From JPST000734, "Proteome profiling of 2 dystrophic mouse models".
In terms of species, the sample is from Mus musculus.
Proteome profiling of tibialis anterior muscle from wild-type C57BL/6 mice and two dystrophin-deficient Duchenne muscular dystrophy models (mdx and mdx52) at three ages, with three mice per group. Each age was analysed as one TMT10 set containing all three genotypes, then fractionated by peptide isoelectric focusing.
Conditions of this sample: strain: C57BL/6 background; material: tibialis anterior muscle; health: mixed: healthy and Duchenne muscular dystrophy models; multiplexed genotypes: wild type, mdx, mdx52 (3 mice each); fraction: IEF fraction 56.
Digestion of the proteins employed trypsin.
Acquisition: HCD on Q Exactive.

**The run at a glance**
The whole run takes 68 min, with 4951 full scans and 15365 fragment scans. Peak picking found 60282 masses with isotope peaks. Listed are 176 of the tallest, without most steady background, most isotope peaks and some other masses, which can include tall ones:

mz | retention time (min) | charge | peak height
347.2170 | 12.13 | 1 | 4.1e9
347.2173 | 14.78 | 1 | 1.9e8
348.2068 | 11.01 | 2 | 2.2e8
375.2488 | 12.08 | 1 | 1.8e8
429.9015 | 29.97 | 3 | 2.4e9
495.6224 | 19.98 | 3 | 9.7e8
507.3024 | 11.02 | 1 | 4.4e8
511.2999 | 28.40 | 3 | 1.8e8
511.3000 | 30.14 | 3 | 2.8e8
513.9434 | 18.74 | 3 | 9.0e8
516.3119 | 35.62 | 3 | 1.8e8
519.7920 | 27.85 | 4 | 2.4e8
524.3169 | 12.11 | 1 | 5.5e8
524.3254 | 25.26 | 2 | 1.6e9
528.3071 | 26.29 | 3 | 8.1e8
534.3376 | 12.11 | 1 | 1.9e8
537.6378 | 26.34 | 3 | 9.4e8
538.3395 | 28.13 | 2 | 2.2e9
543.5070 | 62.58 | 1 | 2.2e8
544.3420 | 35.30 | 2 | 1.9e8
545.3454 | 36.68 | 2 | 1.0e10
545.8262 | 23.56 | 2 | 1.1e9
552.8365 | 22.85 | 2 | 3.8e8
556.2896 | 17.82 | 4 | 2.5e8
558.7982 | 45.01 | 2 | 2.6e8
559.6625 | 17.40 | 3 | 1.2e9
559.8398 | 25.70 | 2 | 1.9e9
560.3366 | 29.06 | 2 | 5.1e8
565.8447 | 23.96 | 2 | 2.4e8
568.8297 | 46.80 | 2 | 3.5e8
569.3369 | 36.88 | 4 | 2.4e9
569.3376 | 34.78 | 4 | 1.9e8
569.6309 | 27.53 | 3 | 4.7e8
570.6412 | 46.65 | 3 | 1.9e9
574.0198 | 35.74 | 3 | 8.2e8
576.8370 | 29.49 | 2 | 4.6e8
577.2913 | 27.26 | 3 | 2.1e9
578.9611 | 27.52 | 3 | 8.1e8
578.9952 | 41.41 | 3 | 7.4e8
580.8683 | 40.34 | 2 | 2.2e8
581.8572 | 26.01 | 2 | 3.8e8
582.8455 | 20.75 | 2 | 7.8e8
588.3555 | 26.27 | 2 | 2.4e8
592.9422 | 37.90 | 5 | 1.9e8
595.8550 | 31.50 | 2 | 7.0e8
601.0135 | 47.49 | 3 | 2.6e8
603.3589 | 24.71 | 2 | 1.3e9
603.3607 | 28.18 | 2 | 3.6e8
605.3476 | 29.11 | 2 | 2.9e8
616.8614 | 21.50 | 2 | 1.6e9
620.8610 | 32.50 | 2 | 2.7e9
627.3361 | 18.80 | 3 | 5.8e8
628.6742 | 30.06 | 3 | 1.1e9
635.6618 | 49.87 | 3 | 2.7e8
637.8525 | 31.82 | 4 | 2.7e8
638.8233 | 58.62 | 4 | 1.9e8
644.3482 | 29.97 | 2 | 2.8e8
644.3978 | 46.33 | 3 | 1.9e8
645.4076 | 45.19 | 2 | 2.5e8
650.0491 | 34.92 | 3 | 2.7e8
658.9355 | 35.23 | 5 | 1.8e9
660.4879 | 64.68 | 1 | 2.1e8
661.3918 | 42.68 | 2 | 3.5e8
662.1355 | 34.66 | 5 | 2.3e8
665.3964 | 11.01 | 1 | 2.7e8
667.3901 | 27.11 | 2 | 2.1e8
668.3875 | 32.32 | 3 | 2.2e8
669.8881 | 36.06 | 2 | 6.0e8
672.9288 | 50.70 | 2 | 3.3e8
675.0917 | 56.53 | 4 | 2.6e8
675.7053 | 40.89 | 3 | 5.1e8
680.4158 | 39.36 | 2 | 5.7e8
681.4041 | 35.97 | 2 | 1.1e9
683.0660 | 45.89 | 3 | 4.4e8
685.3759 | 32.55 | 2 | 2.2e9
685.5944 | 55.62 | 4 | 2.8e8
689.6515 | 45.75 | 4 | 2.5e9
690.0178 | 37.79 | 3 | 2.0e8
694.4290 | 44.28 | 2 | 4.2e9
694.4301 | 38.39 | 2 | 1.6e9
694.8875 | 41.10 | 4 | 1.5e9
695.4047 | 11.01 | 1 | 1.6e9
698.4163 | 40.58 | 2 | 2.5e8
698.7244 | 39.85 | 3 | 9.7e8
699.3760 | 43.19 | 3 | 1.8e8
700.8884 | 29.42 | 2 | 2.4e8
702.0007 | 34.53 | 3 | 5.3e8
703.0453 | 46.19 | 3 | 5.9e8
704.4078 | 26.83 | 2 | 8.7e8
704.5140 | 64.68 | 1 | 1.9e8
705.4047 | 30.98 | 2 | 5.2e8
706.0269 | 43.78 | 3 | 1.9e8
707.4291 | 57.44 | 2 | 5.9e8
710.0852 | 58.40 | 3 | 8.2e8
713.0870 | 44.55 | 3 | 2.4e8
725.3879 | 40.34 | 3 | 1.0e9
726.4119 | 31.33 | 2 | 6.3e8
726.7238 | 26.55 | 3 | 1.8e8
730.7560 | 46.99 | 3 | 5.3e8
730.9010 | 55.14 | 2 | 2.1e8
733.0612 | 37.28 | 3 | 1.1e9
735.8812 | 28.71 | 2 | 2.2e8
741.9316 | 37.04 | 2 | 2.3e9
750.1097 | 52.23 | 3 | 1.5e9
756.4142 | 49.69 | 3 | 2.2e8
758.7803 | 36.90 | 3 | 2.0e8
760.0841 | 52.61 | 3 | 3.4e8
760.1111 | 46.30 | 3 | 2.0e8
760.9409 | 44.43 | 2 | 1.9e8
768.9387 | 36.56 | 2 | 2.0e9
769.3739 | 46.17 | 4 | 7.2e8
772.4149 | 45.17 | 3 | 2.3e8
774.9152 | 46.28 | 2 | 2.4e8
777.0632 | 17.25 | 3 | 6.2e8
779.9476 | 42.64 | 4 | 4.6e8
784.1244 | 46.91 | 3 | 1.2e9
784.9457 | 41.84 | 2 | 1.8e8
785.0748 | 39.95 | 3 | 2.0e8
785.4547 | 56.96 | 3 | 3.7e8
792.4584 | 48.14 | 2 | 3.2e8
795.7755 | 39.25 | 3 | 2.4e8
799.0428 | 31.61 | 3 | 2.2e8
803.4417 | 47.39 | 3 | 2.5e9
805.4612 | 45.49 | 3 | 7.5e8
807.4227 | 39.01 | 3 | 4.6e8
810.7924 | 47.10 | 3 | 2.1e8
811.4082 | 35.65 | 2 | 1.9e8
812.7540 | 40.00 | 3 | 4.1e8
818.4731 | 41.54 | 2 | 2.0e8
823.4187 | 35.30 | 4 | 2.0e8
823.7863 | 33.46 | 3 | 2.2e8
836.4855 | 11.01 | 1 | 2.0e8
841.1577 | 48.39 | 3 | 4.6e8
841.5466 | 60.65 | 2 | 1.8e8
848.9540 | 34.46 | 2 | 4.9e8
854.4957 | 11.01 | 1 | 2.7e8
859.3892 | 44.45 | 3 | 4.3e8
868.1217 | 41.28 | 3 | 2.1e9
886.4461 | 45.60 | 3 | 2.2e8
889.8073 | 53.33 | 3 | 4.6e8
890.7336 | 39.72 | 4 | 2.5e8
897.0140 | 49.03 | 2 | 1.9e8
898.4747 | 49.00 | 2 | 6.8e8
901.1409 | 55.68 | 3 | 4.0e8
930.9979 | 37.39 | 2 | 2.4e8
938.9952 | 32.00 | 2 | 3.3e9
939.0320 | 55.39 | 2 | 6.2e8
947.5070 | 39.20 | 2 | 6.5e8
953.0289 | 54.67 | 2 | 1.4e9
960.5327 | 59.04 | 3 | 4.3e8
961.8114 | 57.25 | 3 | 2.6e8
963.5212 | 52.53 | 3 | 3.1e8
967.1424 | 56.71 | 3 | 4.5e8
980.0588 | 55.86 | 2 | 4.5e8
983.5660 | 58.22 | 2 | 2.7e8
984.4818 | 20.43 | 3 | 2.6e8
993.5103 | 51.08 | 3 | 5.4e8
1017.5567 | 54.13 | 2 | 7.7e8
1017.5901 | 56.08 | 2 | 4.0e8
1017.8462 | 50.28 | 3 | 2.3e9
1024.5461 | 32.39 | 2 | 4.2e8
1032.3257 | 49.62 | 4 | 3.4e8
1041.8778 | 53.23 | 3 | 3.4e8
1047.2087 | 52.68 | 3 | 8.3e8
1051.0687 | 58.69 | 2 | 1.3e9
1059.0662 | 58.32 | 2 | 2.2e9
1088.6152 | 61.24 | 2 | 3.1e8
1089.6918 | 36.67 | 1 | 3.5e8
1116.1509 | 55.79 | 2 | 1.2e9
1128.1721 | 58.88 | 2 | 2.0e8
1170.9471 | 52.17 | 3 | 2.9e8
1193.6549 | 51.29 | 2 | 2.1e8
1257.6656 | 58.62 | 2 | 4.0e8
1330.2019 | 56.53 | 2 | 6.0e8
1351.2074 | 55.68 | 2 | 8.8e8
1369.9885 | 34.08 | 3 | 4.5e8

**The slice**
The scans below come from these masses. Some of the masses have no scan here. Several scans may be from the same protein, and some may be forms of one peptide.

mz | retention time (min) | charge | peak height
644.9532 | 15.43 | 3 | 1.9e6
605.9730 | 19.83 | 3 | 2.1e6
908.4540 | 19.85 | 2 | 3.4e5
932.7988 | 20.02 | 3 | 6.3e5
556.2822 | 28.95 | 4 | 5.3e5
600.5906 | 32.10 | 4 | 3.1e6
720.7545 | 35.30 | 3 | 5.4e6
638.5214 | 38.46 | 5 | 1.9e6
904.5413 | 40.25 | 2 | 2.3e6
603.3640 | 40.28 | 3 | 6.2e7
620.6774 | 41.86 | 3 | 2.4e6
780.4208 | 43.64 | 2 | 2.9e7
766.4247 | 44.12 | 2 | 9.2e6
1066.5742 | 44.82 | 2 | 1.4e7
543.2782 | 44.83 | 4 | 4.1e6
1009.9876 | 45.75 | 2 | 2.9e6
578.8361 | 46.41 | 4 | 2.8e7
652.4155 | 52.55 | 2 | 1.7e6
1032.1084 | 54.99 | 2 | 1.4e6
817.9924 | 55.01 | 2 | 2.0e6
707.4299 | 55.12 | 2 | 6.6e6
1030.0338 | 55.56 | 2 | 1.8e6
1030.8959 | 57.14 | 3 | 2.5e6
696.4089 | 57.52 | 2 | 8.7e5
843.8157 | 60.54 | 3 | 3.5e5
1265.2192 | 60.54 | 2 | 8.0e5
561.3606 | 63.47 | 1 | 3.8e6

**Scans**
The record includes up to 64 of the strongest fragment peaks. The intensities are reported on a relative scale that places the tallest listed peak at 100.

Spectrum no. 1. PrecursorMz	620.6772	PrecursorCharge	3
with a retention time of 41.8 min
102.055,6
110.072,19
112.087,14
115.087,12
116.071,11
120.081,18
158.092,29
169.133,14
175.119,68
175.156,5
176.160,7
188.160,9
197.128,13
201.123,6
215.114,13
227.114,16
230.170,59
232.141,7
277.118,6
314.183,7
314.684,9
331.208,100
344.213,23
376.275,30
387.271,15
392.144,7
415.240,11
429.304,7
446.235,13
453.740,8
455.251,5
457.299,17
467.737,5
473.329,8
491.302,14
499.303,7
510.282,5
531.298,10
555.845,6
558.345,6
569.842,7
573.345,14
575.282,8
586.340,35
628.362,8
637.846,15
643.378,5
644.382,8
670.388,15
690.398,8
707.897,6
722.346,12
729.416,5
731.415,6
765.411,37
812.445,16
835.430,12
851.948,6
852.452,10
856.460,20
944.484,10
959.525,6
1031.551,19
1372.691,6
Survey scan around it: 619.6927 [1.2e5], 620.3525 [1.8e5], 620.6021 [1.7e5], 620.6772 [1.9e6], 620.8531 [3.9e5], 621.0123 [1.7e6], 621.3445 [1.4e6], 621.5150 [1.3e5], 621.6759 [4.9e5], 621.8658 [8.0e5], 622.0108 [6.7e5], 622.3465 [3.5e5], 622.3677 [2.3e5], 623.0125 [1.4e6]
Call: (tmt)-NLESRPVIFEDVGR
ID confidence: very high
Source protein: Mitochondrial-processing peptidase subunit alpha (Pmpca, Q9DC61)
Matched peaks:
ion	m/z
y1	175.119
y2	232.141
y3	331.208
y4	446.235
y5	575.282
y6	722.346
y7	835.430
y9	1031.551
y11++	637.846
b1	344.213
b2	457.299
b3	586.340
b5++	415.240
b8++	569.842
b9++	643.378
b10++	707.897
b11++	765.411
y1-NH3	158.092
y2-NH3	215.114
y3-NH3	314.183
b5-NH3	812.445
b6-NH3++	455.251
a2	429.304
a3	558.345
int. PV-CO	169.133
int. PV	197.128
int. FE	277.118
int. FED	392.144
immonium E	102.055
immonium R-NH3	112.087
immonium F	120.081
whole tag	230.170

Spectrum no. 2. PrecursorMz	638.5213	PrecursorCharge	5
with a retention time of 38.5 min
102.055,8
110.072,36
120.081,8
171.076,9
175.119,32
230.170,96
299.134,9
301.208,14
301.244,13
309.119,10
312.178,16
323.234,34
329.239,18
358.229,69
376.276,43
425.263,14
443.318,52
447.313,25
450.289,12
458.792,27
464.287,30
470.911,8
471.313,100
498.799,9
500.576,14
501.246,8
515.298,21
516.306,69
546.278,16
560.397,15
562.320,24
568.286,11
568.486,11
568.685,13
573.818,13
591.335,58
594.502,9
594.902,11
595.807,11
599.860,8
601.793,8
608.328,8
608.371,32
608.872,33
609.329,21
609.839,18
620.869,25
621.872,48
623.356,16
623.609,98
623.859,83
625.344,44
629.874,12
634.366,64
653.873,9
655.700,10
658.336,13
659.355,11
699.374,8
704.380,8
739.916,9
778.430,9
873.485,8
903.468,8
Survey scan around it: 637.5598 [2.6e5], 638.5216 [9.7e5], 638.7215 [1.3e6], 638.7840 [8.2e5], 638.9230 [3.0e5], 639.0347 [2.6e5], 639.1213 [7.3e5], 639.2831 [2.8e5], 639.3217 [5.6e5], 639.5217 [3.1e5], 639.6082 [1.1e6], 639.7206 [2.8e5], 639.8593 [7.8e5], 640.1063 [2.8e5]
Call: (tmt)-LGNWNNNAGIPGSSEDLSTEFGHHIHR
ID confidence: low
Source protein: Histidine rich calcium binding protein (Hrc, G5E8J6), if the peptide is right
Matched peaks:
ion	m/z
y1	175.119
y2	312.178
y3	425.263
y4	562.320
y5	699.374
y7	903.468
y10-H2O++	601.793
y11-H2O++	658.336
immonium E	102.055
immonium H	110.072
immonium F	120.081
whole tag	230.170

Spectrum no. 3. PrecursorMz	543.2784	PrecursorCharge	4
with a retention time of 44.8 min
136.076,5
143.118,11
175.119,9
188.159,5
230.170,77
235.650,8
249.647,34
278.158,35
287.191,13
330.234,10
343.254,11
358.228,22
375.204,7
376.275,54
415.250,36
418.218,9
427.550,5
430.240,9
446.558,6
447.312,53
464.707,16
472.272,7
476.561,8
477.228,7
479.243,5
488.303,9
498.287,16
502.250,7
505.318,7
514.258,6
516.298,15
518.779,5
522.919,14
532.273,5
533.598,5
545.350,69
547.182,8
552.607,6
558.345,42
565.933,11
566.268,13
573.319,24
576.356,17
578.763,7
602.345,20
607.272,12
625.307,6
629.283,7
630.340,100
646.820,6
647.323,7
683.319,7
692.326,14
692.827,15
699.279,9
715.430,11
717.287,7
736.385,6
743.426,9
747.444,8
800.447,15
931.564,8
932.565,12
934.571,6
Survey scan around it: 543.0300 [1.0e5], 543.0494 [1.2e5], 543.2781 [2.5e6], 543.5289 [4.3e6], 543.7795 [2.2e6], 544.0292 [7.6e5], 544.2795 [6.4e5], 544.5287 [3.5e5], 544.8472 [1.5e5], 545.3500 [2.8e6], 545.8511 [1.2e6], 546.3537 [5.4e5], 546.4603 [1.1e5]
Call: (tmt)-GAGTGGLGLTVEGPC(cam)EAK(tmt) + a calcium ion in place of two protons (+37.947 Da) (site open)
ID confidence: high
Source protein: Filamin-C (Flnc, Q8VHX6) (or a close relative)
Matched peaks:
ion	m/z
y1	376.275
y2	447.312
y3	576.356
y4	736.385
y8++	578.763
y9++	629.283
b1	287.191
b2	358.228
b3	415.250
b4	516.298
b5	573.319
b6	630.340
b7	743.426
b8	800.447
y3-H2O	558.345
b4-H2O	498.287
a2	330.234
a4	488.303
a6	602.345
a7	715.430
whole tag	230.170

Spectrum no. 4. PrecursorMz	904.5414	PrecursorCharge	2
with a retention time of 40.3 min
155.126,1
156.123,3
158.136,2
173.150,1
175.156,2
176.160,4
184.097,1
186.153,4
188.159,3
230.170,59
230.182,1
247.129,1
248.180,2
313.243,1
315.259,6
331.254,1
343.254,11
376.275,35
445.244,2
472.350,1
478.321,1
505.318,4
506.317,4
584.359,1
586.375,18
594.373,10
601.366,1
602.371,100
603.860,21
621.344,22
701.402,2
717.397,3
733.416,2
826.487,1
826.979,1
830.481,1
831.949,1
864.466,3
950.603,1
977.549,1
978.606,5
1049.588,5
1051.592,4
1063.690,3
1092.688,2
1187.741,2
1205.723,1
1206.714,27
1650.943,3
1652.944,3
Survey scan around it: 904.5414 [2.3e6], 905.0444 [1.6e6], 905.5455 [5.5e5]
Call: (tmt)-LYDK(tmt)IDPEK(tmt)
ID confidence: very high
Source protein: Acyl carrier protein, mitochondrial (Ndufab1, Q9CR21)
Matched peaks:
ion	m/z
y1	376.275
y2	505.318
y3	602.371
y4	717.397
y5	830.481
y6	1187.741
y6++	594.373
y8++	733.416
b1	343.254
b2	506.317
b3	621.344
b4	978.606
b6	1206.714
b6++	603.860
y3-H2O	584.359
a1	315.259
a2	478.321
a4	950.603
int. DK(tmt)I	586.375
int. DK(tmt)ID	701.402
whole tag	230.170

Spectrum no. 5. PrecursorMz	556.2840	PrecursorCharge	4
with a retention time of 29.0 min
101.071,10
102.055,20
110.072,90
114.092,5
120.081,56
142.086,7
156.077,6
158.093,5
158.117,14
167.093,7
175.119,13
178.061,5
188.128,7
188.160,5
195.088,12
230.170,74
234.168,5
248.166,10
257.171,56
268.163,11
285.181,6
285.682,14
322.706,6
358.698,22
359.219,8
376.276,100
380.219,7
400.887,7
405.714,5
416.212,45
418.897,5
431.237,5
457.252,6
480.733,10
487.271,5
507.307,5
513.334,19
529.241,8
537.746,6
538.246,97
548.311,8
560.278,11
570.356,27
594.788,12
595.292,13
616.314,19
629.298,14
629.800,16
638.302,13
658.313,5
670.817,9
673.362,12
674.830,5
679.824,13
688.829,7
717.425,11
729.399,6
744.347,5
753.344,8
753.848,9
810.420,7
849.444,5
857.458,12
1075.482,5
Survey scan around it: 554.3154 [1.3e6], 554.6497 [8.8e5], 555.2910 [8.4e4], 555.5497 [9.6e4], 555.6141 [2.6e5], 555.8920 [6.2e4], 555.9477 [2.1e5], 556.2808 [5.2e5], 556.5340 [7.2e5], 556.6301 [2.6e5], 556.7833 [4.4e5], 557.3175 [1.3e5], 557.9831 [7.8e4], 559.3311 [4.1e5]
Call: (tmt)-ASRGDDEDISTEFGHK(tmt)
ID confidence: very high
Source protein: Histidine rich calcium binding protein (Hrc, G5E8J6)
Matched peaks:
ion	m/z
y1	376.276
y2	513.334
y2++	257.171
y3	570.356
y3++	285.682
y4	717.425
y4++	359.219
b5++	358.698
b6++	416.212
b7++	480.733
b8	1075.482
b8++	538.246
b9++	594.788
b10++	638.302
b11++	688.829
b12++	753.344
b8-H2O++	529.241
b10-H2O++	629.298
b11-H2O++	679.824
b12-H2O++	744.347
int. GH-CO	167.093
int. GH	195.088
immonium E	102.055
immonium H	110.072
immonium F	120.081
whole tag	230.170
b9++ M+1	595.292
b10-H2O++ M+1	629.800
b12++ M+1	753.848

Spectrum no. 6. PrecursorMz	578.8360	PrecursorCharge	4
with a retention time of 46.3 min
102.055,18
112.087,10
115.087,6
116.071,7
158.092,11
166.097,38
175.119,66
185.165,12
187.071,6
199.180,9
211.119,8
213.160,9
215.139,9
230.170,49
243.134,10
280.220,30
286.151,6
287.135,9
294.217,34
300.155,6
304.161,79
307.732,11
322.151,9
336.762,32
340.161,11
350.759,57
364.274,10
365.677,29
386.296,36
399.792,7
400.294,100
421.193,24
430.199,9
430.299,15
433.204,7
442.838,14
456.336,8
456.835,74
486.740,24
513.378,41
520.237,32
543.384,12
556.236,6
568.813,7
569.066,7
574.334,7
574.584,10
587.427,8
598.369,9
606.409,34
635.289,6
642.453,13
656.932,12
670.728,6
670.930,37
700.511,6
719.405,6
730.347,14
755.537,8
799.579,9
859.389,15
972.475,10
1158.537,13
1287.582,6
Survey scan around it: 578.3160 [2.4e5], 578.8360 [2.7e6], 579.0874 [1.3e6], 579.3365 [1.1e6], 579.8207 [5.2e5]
Call: (tmt)-K(tmt)IIVIM(ox)DSYGSDLVER
ID confidence: very low
Source protein: Long-chain-fatty-acid--CoA ligase 1 (Acsl1, P41216), if the peptide is right
Matched peaks:
ion	m/z
y1	175.119
y2	304.161
b1	587.427
b1++	294.217
b2	700.511
b2++	350.759
b4++	456.835
b5++	513.378
y1-NH3	158.092
y2-H2O	286.151
y2-NH3	287.135
immonium E	102.055
immonium R-NH3	112.087
whole tag	230.170

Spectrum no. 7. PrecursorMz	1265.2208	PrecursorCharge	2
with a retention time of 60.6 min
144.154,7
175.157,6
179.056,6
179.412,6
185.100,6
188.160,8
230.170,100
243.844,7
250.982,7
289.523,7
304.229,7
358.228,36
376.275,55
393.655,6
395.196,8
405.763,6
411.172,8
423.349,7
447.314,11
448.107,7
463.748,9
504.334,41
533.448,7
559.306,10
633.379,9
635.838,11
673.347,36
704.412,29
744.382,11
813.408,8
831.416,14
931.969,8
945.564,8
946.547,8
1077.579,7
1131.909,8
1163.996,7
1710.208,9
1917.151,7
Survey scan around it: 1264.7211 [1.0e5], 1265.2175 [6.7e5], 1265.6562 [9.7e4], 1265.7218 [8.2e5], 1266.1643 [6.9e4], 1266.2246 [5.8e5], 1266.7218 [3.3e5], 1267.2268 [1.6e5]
Call: (tmt)-QSNNASLETLLALLQAEGAK(tmt)
ID confidence: very high
Source protein: Vacuolar protein sorting-associated protein 37B (Vps37b, Q8R0J7)
Matched peaks:
ion	m/z
y1	376.275
y2	447.314
y3	504.334
y4	633.379
y5	704.412
y7	945.564
b1	358.228
b3	559.306
b4	673.347
b5	744.382
b6	831.416
b6-H2O	813.408
whole tag	230.170

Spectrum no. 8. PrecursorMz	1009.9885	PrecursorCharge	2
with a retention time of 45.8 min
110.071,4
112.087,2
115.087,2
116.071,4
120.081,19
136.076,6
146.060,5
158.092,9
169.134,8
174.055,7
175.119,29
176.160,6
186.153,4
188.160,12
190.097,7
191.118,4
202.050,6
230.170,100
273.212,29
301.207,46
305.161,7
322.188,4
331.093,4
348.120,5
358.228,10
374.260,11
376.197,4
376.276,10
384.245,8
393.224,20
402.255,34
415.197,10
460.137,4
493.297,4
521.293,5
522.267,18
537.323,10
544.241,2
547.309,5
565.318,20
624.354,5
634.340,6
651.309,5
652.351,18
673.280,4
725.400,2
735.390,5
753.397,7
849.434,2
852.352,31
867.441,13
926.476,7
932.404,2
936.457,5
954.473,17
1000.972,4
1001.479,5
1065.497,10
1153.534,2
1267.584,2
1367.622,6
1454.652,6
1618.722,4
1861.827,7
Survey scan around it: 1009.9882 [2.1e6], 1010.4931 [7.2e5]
Call: (tmt)-ATYSTNSPVW(diox)EEAFR
ID confidence: high
Source protein: Extended synaptotagmin-1 (Esyt1, Q3U7R1)
Matched peaks:
ion	m/z
y1	175.119
y2	322.188
y3	393.224
y4	522.267
y5	651.309
y8	1065.497
y11	1367.622
y12	1454.652
b1	301.207
b2	402.255
b3	565.318
b4	652.351
b5	753.397
b6	867.441
b7	954.473
y1-NH3	158.092
y2-NH3	305.161
y3-NH3	376.197
y6-NH3	852.352
b2-H2O	384.245
b3-H2O	547.309
b4-H2O	634.340
b5-H2O	735.390
b6-H2O	849.434
b7-H2O	936.457
a1	273.212
a2	374.260
a3	537.323
a4	624.354
a5	725.400
a7	926.476
parent-H2O++	1000.972
parent-NH3++	1001.479
int. W(diox)E	348.120
int. PVW(diox)	415.197
int. PVW(diox)E	544.241
int. PVW(diox)EE	673.280
immonium R-NH3	112.087
immonium F	120.081
immonium Y	136.076
whole tag	230.170

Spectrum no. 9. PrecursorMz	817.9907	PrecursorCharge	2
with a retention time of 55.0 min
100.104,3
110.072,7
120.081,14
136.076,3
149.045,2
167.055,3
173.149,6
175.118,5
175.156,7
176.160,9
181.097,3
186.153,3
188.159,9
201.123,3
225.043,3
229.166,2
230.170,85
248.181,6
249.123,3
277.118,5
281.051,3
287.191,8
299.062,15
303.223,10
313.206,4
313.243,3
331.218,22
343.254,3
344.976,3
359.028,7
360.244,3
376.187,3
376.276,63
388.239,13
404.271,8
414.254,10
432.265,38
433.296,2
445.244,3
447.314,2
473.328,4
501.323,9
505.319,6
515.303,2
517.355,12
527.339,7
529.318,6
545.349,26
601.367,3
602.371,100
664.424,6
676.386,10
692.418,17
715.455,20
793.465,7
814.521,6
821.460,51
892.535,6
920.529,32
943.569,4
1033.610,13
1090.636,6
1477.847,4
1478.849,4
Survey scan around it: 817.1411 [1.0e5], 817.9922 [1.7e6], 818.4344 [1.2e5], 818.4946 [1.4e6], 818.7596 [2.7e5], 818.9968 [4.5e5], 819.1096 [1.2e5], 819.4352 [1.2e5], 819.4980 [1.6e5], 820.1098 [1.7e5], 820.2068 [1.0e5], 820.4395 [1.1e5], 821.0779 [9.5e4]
Call: (tmt)-TTIFEVLPEK(tmt)
ID confidence: very high
Source protein: Serotransferrin (Tf, Q921I1)
Matched peaks:
ion	m/z
y1	376.276
y2	505.319
y3	602.371
y4	715.455
y5	814.521
y6	943.569
y7	1090.636
b1	331.218
b2	432.265
b3	545.349
b4	692.418
b5	821.460
b6	920.529
b7	1033.610
b2-H2O	414.254
b3-H2O	527.339
a1	303.223
a2	404.271
a3	517.355
a4	664.424
a5	793.465
a6	892.535
int. FE-CO	249.123
int. FE	277.118
int. FEV	376.187
immonium F	120.081
whole tag	230.170

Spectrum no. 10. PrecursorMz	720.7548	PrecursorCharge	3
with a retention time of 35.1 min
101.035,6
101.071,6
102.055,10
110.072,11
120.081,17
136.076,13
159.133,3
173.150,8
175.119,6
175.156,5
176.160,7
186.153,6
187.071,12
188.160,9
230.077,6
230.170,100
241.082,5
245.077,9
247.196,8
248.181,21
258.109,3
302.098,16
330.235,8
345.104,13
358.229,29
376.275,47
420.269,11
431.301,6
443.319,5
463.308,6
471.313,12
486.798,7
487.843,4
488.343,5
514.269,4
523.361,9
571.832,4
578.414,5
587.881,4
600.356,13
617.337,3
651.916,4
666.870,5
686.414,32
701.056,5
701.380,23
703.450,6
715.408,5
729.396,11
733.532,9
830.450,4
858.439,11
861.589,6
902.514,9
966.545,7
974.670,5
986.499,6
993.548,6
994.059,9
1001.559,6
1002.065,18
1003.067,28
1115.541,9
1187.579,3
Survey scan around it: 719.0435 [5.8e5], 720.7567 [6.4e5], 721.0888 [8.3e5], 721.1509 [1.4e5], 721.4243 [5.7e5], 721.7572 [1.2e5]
Call: (tmt)-QLEEEQQ(deam)ALQK(tmt)K(tmt)
ID confidence: very high
Source protein: Tropomyosin beta chain (Tpm2, P58774)
Matched peaks:
ion	m/z
y1	376.275
y2	733.532
y3	861.589
y3++	431.301
y4	974.670
y4++	487.843
y5++	523.361
y6++	587.881
y7++	651.916
b1	358.229
b2	471.313
b3	600.356
b4	729.396
b5	858.439
b6	986.499
b7	1115.541
a1	330.235
a2	443.319
a5	830.450
immonium Q	101.071
immonium E	102.055
whole tag	230.170
y4++ M+1	488.343

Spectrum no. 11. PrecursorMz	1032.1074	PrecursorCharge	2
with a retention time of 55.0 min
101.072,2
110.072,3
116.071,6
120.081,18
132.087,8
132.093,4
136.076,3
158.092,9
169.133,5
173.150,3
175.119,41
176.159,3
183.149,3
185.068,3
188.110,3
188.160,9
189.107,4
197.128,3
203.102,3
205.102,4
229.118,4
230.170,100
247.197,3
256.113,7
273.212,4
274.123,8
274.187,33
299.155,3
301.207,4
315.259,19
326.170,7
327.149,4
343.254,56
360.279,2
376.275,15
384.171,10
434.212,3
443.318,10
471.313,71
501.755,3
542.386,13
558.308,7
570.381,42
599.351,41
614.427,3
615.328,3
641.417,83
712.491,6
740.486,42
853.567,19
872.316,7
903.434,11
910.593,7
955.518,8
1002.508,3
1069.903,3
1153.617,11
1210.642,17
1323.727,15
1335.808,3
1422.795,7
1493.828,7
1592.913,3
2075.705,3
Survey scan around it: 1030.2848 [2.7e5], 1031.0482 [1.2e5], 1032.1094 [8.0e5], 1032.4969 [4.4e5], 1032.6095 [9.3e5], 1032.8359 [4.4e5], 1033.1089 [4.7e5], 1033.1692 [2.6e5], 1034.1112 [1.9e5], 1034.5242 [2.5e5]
Call: (tmt)-LQVAVLGPTGVAEPVEVR
ID confidence: very high
Source protein: Filamin-C (Flnc, Q8VHX6)
Matched peaks:
ion	m/z
y1	175.119
y2	274.187
y5	599.351
y9	955.518
y11	1153.617
y12	1210.642
y13	1323.727
y14	1422.795
y15	1493.828
y16	1592.913
b1	343.254
b2	471.313
b3	570.381
b4	641.417
b5	740.486
b6	853.567
b7	910.593
b12	1335.808
y1-NH3	158.092
a1	315.259
a2	443.318
a3	542.386
a5	712.491
int. PV-CO	169.133
int. PV	197.128
int. VE	229.118
int. EPV	326.170
immonium Q	101.072
whole tag	230.170

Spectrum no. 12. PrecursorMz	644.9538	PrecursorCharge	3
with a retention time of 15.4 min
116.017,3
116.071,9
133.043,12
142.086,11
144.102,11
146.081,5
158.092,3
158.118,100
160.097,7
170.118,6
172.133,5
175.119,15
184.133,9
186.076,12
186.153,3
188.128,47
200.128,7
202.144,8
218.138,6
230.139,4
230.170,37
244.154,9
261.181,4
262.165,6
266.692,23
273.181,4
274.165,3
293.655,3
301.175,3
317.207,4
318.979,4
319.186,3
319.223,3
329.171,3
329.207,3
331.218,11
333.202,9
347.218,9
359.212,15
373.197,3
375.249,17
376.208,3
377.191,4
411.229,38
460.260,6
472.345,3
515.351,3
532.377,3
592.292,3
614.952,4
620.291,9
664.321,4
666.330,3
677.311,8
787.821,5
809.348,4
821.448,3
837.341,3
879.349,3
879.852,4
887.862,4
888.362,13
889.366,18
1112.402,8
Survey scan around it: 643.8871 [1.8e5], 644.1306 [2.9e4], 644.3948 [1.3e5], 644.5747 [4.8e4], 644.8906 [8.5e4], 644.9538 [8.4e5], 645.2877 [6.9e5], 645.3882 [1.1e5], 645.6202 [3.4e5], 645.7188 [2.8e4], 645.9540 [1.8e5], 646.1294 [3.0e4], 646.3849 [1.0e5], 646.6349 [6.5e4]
Call: (tmt)-ETC(cam)GC(cam)C(cam)DC(cam)EK(tmt)R
ID confidence: very high
Source protein: Collagen alpha-2(VI) chain (Col6a2, Q02788)
Matched peaks:
ion	m/z
y1	175.119
y2	532.377
y2++	266.692
y4	821.448
y4++	411.229
y10++	787.821
b1	359.212
b2	460.260
b3	620.291
b4	677.311
b5	837.341
b7	1112.402
y1-NH3	158.092
y2-NH3	515.351
a3	592.292
a5	809.348
immonium C(cam)	133.043
whole tag	230.170

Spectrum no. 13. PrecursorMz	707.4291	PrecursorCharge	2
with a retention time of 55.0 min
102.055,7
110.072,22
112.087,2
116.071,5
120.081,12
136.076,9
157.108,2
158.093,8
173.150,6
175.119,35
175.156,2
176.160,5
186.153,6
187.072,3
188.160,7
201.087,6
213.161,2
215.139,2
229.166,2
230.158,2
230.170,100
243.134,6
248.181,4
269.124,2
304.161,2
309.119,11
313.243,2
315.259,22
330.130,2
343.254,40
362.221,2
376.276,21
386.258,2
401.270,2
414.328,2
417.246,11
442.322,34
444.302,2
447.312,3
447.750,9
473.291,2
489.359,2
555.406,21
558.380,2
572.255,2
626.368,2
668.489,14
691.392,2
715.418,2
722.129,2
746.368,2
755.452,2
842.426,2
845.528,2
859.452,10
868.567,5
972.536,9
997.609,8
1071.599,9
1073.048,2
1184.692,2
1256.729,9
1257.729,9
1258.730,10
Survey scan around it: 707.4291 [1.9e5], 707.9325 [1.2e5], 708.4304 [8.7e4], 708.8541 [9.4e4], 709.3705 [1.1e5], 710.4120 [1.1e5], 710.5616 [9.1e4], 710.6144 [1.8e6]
Call: (tmt)-LVILE(me)GELER
ID confidence: moderate
Lower-ranked matches: (tmt)-LVILEGE(me)LER (very low)
The peaks do not settle the modification site.
Source protein: Tropomyosin beta chain (Tpm2, P58774)
Matched peaks (top candidate):
ion	m/z
y1	175.119
y2	304.161
y3	417.246
y6	746.368
y7	859.452
y8	972.536
y9	1071.599
b1	343.254
b2	442.322
b3	555.406
b4	668.489
b6	868.567
b7	997.609
y1-H2O	157.108
y1-NH3	158.093
y7-NH3	842.426
a1	315.259
a2	414.328
int. GE	187.072
int. E(me)G	201.087
int. VI	213.161
int. EL-CO	215.139
int. EL	243.134
int. E(me)GE	330.130
immonium E	102.055
immonium R-NH3	112.087
whole tag	230.170

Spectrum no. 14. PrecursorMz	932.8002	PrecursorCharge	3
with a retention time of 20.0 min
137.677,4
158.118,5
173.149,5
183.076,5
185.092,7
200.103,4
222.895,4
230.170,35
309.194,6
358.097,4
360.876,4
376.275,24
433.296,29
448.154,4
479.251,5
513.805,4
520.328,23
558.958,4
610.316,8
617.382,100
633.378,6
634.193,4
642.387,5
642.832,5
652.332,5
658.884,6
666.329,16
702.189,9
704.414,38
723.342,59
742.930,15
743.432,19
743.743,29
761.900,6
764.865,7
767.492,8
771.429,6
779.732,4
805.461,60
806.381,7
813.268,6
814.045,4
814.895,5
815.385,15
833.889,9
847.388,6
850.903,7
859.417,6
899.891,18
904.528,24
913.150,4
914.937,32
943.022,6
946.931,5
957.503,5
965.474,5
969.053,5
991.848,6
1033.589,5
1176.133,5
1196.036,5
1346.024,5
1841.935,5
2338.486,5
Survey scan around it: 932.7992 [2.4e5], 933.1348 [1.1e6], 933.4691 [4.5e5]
Call: (tmt)-RQQEGEASSQDM(ox)TAQVTSPSGK(tmt)
ID confidence: very high
Source protein: Filamin-C (Flnc, Q8VHX6)
Matched peaks:
ion	m/z
y1	376.275
y2	433.296
y3	520.328
y4	617.382
y4++	309.194
y5	704.414
y6	805.461
y7	904.528
b3	642.387
b4	771.429
b6	957.503
b6++	479.251
b11++	723.342
b13++	847.388
b15++	946.931
a4	743.432
int. SP	185.092
int. AQ	200.103
whole tag	230.170

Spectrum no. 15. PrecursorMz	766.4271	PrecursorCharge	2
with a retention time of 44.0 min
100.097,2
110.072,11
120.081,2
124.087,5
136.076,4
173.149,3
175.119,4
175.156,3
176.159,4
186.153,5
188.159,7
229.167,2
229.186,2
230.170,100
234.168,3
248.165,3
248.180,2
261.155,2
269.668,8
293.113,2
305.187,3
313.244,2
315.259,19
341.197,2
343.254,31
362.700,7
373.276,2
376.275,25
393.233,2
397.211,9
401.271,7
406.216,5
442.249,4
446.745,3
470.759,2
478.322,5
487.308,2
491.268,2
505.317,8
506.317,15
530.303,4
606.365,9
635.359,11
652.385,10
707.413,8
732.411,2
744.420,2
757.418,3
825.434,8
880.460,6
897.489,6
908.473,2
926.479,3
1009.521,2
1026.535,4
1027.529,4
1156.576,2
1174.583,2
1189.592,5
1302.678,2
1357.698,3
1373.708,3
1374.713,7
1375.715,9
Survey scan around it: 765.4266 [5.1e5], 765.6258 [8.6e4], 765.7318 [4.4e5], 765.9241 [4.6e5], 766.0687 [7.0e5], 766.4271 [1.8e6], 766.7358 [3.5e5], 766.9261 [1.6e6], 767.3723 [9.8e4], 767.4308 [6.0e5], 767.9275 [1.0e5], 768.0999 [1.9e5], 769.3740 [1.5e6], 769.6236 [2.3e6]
Call: (tmt)-LYEW(kyn)TTEK(tmt)
ID confidence: high
Source protein: DNA damage-binding protein 1 (Ddb1, Q3U1J4)
Matched peaks:
ion	m/z
y1	376.275
y2	505.317
y3	606.365
y4	707.413
y5	897.489
y6	1026.535
y7	1189.592
b1	343.254
b2	506.317
b3	635.359
b4	825.434
b5	926.479
b6	1027.529
b7	1156.576
y2-H2O	487.308
y5-NH3	880.460
b5-H2O	908.473
b6-H2O	1009.521
a1	315.259
a2	478.322
parent-H2O++	757.418
int. YE	293.113
immonium Y	136.076
whole tag	230.170

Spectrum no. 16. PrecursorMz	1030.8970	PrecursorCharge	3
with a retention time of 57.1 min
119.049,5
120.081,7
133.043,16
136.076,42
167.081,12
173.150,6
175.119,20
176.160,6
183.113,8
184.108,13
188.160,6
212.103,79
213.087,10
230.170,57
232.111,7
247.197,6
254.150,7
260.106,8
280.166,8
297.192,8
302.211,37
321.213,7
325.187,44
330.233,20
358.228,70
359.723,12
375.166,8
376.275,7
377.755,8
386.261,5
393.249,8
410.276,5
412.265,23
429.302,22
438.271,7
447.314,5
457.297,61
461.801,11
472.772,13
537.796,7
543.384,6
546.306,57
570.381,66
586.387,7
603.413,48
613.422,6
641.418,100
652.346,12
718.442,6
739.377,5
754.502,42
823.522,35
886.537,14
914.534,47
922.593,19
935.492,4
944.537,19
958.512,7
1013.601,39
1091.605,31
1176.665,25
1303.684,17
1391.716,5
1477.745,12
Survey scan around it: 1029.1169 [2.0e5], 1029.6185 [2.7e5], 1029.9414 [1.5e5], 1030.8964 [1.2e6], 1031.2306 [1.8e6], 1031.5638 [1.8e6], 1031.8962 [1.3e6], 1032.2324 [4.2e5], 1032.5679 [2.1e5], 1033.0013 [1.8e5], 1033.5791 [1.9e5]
Call: (tmt)-QVLALC(cam)VYPNLLSSPDFPEDAK(tmt)R
ID confidence: very high
Source protein: Alanine aminotransferase 1 (Gpt, Q8QZR5)
Matched peaks:
ion	m/z
y1	175.119
y3	603.413
y3++	302.211
y4	718.442
y4++	359.723
y6	944.537
y6++	472.772
y7	1091.605
y7++	546.306
y9	1303.684
y9++	652.346
y11	1477.745
y11++	739.377
b1	358.228
b2	457.297
b3	570.381
b4	641.418
b5	754.502
b6	914.534
b7	1013.601
b8	1176.665
y3-NH3	586.387
y7-NH3++	537.796
a1	330.233
a2	429.302
a4	613.422
a6	886.537
int. PN-CO	184.108
int. PN	212.103
int. PD	213.087
int. C(cam)V-CO	232.111
int. C(cam)V	260.106
int. PNL	325.187
int. YPN	375.166
int. PNLL	438.271
immonium F	120.081
immonium C(cam)	133.043
immonium Y	136.076
whole tag	230.170

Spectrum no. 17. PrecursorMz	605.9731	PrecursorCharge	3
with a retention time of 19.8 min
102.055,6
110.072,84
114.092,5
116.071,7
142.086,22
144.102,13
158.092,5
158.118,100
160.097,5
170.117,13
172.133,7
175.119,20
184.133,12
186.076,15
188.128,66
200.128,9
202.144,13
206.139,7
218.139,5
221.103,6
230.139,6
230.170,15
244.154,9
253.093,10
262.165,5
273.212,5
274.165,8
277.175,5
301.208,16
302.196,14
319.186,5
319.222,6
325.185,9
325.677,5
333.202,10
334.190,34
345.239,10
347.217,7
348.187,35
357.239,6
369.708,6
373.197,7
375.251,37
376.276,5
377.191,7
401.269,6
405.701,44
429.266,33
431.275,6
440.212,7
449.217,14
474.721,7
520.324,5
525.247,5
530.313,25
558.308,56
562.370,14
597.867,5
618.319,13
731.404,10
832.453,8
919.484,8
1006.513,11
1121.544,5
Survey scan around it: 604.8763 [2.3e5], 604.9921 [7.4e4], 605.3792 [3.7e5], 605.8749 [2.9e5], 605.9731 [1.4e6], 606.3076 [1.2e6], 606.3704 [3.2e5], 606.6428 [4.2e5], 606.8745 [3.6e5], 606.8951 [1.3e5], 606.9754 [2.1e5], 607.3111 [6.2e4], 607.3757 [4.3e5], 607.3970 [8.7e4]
Call: (tmt)-AQEHDSSTLNESIR
ID confidence: very high
Source protein: Protein YIPF6 (Yipf6, Q8BR70)
Matched peaks:
ion	m/z
y1	175.119
y5	618.319
y6	731.404
y7	832.453
y8	919.484
y9	1006.513
y10	1121.544
b1	301.208
b2	429.266
b3	558.308
b4++	348.187
b5++	405.701
b6++	449.217
y1-NH3	158.092
b6-H2O++	440.212
a1	273.212
a2	401.269
a3	530.313
int. HD	253.093
immonium E	102.055
immonium H	110.072
whole tag	230.170

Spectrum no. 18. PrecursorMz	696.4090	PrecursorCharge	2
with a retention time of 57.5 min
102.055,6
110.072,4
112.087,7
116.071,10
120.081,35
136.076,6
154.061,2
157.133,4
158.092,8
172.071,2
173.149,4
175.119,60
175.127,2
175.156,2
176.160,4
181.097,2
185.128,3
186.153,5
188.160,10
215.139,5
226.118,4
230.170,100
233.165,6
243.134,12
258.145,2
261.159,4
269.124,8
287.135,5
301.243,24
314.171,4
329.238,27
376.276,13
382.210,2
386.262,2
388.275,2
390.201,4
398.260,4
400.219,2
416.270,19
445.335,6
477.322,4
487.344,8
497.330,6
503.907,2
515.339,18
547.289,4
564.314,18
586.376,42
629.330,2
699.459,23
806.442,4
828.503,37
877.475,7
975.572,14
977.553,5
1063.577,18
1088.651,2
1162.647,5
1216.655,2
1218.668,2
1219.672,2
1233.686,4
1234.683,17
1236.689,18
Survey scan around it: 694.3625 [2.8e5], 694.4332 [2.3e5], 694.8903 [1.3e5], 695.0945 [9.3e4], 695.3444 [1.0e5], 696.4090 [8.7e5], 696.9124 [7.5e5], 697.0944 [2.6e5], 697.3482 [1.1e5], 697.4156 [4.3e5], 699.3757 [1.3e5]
Call: (tmt)-VSVALEFLER
ID confidence: very high
Source protein: Filamin-C (Flnc, Q8VHX6)
Matched peaks:
ion	m/z
y1	175.119
y4	564.314
y6	806.442
y7	877.475
y9	1063.577
b1	329.238
b2	416.270
b3	515.339
b4	586.376
b5	699.459
b6	828.503
b7	975.572
b8	1088.651
y1-NH3	158.092
y2-NH3	287.135
y3-NH3	400.219
y4-NH3	547.289
b2-H2O	398.260
b3-H2O	497.330
a1	301.243
a2	388.275
a3	487.344
int. AL-CO	157.133
int. AL	185.128
int. LE-CO	215.139
int. FL-CO	233.165
int. LE	243.134
int. SVA	258.145
int. FL	261.159
int. ALE	314.171
int. LEF	390.201
immonium E	102.055
immonium R-NH3	112.087
immonium F	120.081
whole tag	230.170

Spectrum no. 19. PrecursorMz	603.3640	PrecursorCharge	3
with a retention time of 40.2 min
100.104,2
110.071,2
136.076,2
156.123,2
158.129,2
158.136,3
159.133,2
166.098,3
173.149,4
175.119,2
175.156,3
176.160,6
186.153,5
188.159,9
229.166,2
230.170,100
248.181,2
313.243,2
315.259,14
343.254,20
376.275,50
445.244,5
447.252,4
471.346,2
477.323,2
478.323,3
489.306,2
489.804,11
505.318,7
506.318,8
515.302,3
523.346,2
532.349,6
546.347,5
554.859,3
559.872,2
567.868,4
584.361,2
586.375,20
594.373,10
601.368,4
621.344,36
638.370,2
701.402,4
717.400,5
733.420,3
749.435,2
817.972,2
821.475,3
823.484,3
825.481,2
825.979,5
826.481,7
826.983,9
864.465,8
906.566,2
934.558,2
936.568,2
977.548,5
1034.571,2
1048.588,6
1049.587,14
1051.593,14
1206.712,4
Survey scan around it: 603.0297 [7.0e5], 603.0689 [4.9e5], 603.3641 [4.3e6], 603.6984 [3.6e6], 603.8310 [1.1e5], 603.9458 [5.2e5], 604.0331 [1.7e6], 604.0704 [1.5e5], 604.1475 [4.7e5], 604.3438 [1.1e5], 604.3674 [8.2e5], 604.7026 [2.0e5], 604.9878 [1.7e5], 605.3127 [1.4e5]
The same neutral mass as scan 4, at another charge and at about the same time. Shared peaks include that scan's b2, b3, b6, y1, y2, y4, y6++ and y8++.
Call: (tmt)-LYDK(tmt)IDPEK(tmt)
ID confidence: very high
Source protein: Acyl carrier protein, mitochondrial (Ndufab1, Q9CR21)
Matched peaks:
ion	m/z
y1	376.275
y2	505.318
y4	717.400
y6++	594.373
y8++	733.420
b1	343.254
b2	506.318
b3	621.344
b4++	489.804
b5++	546.347
b6	1206.712
y3-H2O	584.361
a1	315.259
a2	478.323
int. DK(tmt)I	586.375
int. DK(tmt)ID	701.402
int. YDK(tmt)I	749.435
immonium Y	136.076
whole tag	230.170

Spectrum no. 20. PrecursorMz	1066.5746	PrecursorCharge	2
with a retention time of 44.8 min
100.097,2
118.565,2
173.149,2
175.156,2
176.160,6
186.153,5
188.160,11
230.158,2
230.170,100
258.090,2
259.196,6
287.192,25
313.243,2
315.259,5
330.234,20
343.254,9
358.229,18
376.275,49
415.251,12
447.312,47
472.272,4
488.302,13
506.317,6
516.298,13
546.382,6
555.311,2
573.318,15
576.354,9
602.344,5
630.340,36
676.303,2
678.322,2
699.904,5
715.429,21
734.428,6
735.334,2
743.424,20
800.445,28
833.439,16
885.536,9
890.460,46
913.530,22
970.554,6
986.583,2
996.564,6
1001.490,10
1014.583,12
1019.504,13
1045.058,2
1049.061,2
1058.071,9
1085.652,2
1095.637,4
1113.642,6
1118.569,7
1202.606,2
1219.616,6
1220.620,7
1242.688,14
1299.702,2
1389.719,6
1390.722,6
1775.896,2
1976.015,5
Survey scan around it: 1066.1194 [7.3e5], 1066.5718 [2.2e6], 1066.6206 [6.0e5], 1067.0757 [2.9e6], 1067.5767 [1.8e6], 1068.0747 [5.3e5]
Against scan 3, the neutral mass is about 37.95 Da lighter. The peaks in common include scan 3's b4, b5, b6, b7, b8, y1, y2 and y3.
Call: (tmt)-GAGTGGLGLTVEGPC(cam)EAK(tmt)
ID confidence: very high
Source protein: Filamin-C (Flnc, Q8VHX6) (or a close relative)
Matched peaks:
ion	m/z
y1	376.275
y2	447.312
y3	576.354
y5	833.439
y6	890.460
y7	1019.504
y8	1118.569
y9	1219.616
y11	1389.719
b1	287.192
b2	358.229
b3	415.251
b4	516.298
b5	573.318
b6	630.340
b7	743.424
b8	800.445
b9	913.530
b10	1014.583
b11	1113.642
b12	1242.688
b13	1299.702
y7-H2O	1001.490
b5-H2O	555.311
b10-H2O	996.564
b11-H2O	1095.637
a1	259.196
a2	330.234
a4	488.302
a6	602.344
a7	715.429
a9	885.536
a10	986.583
a11	1085.652
int. PC(cam)	258.090
whole tag	230.170
y9 M+1	1220.620
y11 M+1	1390.722

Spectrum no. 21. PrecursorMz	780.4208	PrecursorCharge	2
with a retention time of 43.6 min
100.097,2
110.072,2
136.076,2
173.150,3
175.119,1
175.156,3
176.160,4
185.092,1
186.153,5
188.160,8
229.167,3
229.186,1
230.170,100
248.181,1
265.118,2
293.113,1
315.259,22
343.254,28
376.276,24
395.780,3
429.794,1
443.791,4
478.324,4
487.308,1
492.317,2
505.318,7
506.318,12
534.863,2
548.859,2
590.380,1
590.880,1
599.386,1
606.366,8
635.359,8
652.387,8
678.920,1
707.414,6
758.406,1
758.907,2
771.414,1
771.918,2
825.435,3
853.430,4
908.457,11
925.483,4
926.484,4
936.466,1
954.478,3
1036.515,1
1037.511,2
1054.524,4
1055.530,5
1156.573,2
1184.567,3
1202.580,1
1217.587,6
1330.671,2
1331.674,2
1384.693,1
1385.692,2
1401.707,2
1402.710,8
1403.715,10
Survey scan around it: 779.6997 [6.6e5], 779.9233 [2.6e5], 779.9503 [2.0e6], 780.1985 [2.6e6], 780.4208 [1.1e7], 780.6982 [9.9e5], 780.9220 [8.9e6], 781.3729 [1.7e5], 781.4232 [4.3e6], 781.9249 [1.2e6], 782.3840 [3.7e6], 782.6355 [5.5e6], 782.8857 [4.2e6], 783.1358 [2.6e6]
Compared with scan 15, the neutral mass is about 27.99 Da heavier. Shared peaks include scan 15's b1, b2, b3, y1, y2, y3 and y4. Shifted by that mass: that scan's b4 to 853.430, b5 to 954.478, b6 to 1055.530, b7 to 1184.567, y5 to 925.483.
Call: (tmt)-LYEW(diox)TTEK(tmt)
ID confidence: high
Source protein: DNA damage-binding protein 1 (Ddb1, Q3U1J4)
Matched peaks:
ion	m/z
y1	376.276
y2	505.318
y3	606.366
y4	707.414
y5	925.483
y6	1054.524
y7	1217.587
b1	343.254
b2	506.318
b3	635.359
b4	853.430
b5	954.478
b6	1055.530
b7	1184.567
y2-H2O	487.308
y5-NH3	908.457
y6-H2O	1036.515
b5-H2O	936.466
b6-H2O	1037.511
a1	315.259
a2	478.324
a4	825.435
a5	926.484
a7	1156.573
parent-H2O++	771.414
int. YE-CO	265.118
int. YE	293.113
immonium Y	136.076
whole tag	230.170
parent-H2O++ M+1	771.918

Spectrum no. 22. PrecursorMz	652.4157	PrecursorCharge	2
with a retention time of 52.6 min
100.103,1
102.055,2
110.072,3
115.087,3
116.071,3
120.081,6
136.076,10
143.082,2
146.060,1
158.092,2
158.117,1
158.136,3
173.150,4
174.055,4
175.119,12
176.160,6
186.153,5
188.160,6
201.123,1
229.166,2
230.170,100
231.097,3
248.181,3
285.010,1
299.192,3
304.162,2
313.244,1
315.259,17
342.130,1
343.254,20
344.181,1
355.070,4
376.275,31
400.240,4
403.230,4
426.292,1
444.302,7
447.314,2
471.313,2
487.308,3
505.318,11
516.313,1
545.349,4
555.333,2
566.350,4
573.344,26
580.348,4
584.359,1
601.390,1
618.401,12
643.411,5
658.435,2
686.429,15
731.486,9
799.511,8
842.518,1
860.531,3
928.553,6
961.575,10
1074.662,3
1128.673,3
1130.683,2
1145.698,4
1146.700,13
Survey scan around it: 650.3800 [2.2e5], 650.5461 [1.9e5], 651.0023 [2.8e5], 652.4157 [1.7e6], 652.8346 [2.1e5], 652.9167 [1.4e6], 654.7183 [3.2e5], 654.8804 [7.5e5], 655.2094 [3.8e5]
Call: (tmt)-LTELLEK(tmt)
ID confidence: very high
Source protein: Superkiller complex protein 3 (Skic3, F8VPK0)
Matched peaks:
ion	m/z
y1	376.275
y2	505.318
y3	618.401
y4	731.486
y5	860.531
y6	961.575
b1	343.254
b2	444.302
b3	573.344
b4	686.429
b5	799.511
b6	928.553
y2-H2O	487.308
y5-H2O	842.518
b2-H2O	426.292
b3-H2O	555.333
a1	315.259
a3	545.349
a4	658.435
parent-H2O++	643.411
int. TE	231.097
int. TEL	344.181
immonium E	102.055
whole tag	230.170

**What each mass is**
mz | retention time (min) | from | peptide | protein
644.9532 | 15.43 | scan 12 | (tmt)-ETC(cam)GC(cam)C(cam)DC(cam)EK(tmt)R | Col6a2
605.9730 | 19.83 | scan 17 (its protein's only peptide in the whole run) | (tmt)-AQEHDSSTLNESIR | Yipf6 (rests on one peptide)
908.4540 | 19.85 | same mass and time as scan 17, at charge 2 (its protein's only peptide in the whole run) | (tmt)-AQEHDSSTLNESIR | Yipf6 (rests on one peptide)
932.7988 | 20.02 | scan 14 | (tmt)-RQQEGEASSQDM(ox)TAQVTSPSGK(tmt) | Flnc
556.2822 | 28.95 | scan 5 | (tmt)-ASRGDDEDISTEFGHK(tmt) | Hrc
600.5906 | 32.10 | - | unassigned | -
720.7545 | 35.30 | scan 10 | (tmt)-QLEEEQQ(deam)ALQK(tmt)K(tmt) | Tpm2
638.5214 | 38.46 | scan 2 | (tmt)-LGNWNNNAGIPGSSEDLSTEFGHHIHR (uncertain) | Hrc, if the peptide is right
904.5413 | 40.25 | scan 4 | (tmt)-LYDK(tmt)IDPEK(tmt) | Ndufab1
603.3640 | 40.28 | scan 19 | (tmt)-LYDK(tmt)IDPEK(tmt) | Ndufab1
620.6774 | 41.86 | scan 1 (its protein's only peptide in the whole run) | (tmt)-NLESRPVIFEDVGR | Pmpca (rests on one peptide)
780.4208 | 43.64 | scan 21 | (tmt)-LYEW(diox)TTEK(tmt) | Ddb1
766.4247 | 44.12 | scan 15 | (tmt)-LYEW(kyn)TTEK(tmt) | Ddb1
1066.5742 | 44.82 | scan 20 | (tmt)-GAGTGGLGLTVEGPC(cam)EAK(tmt) | Flnc (or a close relative)
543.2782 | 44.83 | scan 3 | (tmt)-GAGTGGLGLTVEGPC(cam)EAK(tmt) with a calcium ion in place of two protons (+37.947 Da); the site is not settled | Flnc (or a close relative)
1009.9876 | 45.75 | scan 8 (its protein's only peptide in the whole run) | (tmt)-ATYSTNSPVW(diox)EEAFR | Esyt1 (rests on one peptide)
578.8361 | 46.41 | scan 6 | (tmt)-K(tmt)IIVIM(ox)DSYGSDLVER (only a guess) | Acsl1, if the peptide is right
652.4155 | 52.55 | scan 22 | (tmt)-LTELLEK(tmt) | Skic3
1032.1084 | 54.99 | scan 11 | (tmt)-LQVAVLGPTGVAEPVEVR | Flnc
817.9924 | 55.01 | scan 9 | (tmt)-TTIFEVLPEK(tmt) | Tf
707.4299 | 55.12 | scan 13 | (tmt)-LVILE(me)GELER (site uncertain) | Tpm2
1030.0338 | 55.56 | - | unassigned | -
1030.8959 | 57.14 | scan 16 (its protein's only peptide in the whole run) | (tmt)-QVLALC(cam)VYPNLLSSPDFPEDAK(tmt)R | Gpt (rests on one peptide)
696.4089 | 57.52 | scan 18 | (tmt)-VSVALEFLER | Flnc
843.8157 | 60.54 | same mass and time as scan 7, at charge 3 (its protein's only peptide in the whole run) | (tmt)-QSNNASLETLLALLQAEGAK(tmt) | Vps37b (rests on one peptide)
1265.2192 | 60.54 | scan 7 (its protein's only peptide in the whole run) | (tmt)-QSNNASLETLLALLQAEGAK(tmt) | Vps37b (rests on one peptide)
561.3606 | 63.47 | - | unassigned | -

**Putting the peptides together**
- Scans 3, 11, 14, 18 and 20: 4 peptides of Filamin-C (Flnc, Q8VHX6). These scans cover residues 101-110, 1090-1107, 1478-1495 and 2240-2261 of its 2726 residues. 1 of the peptides could also come from a close relative.
- Scans 10 and 13: 2 peptides of Tropomyosin beta chain (Tpm2, P58774). These scans cover residues 38-49 and 169-178 of its 284 residues.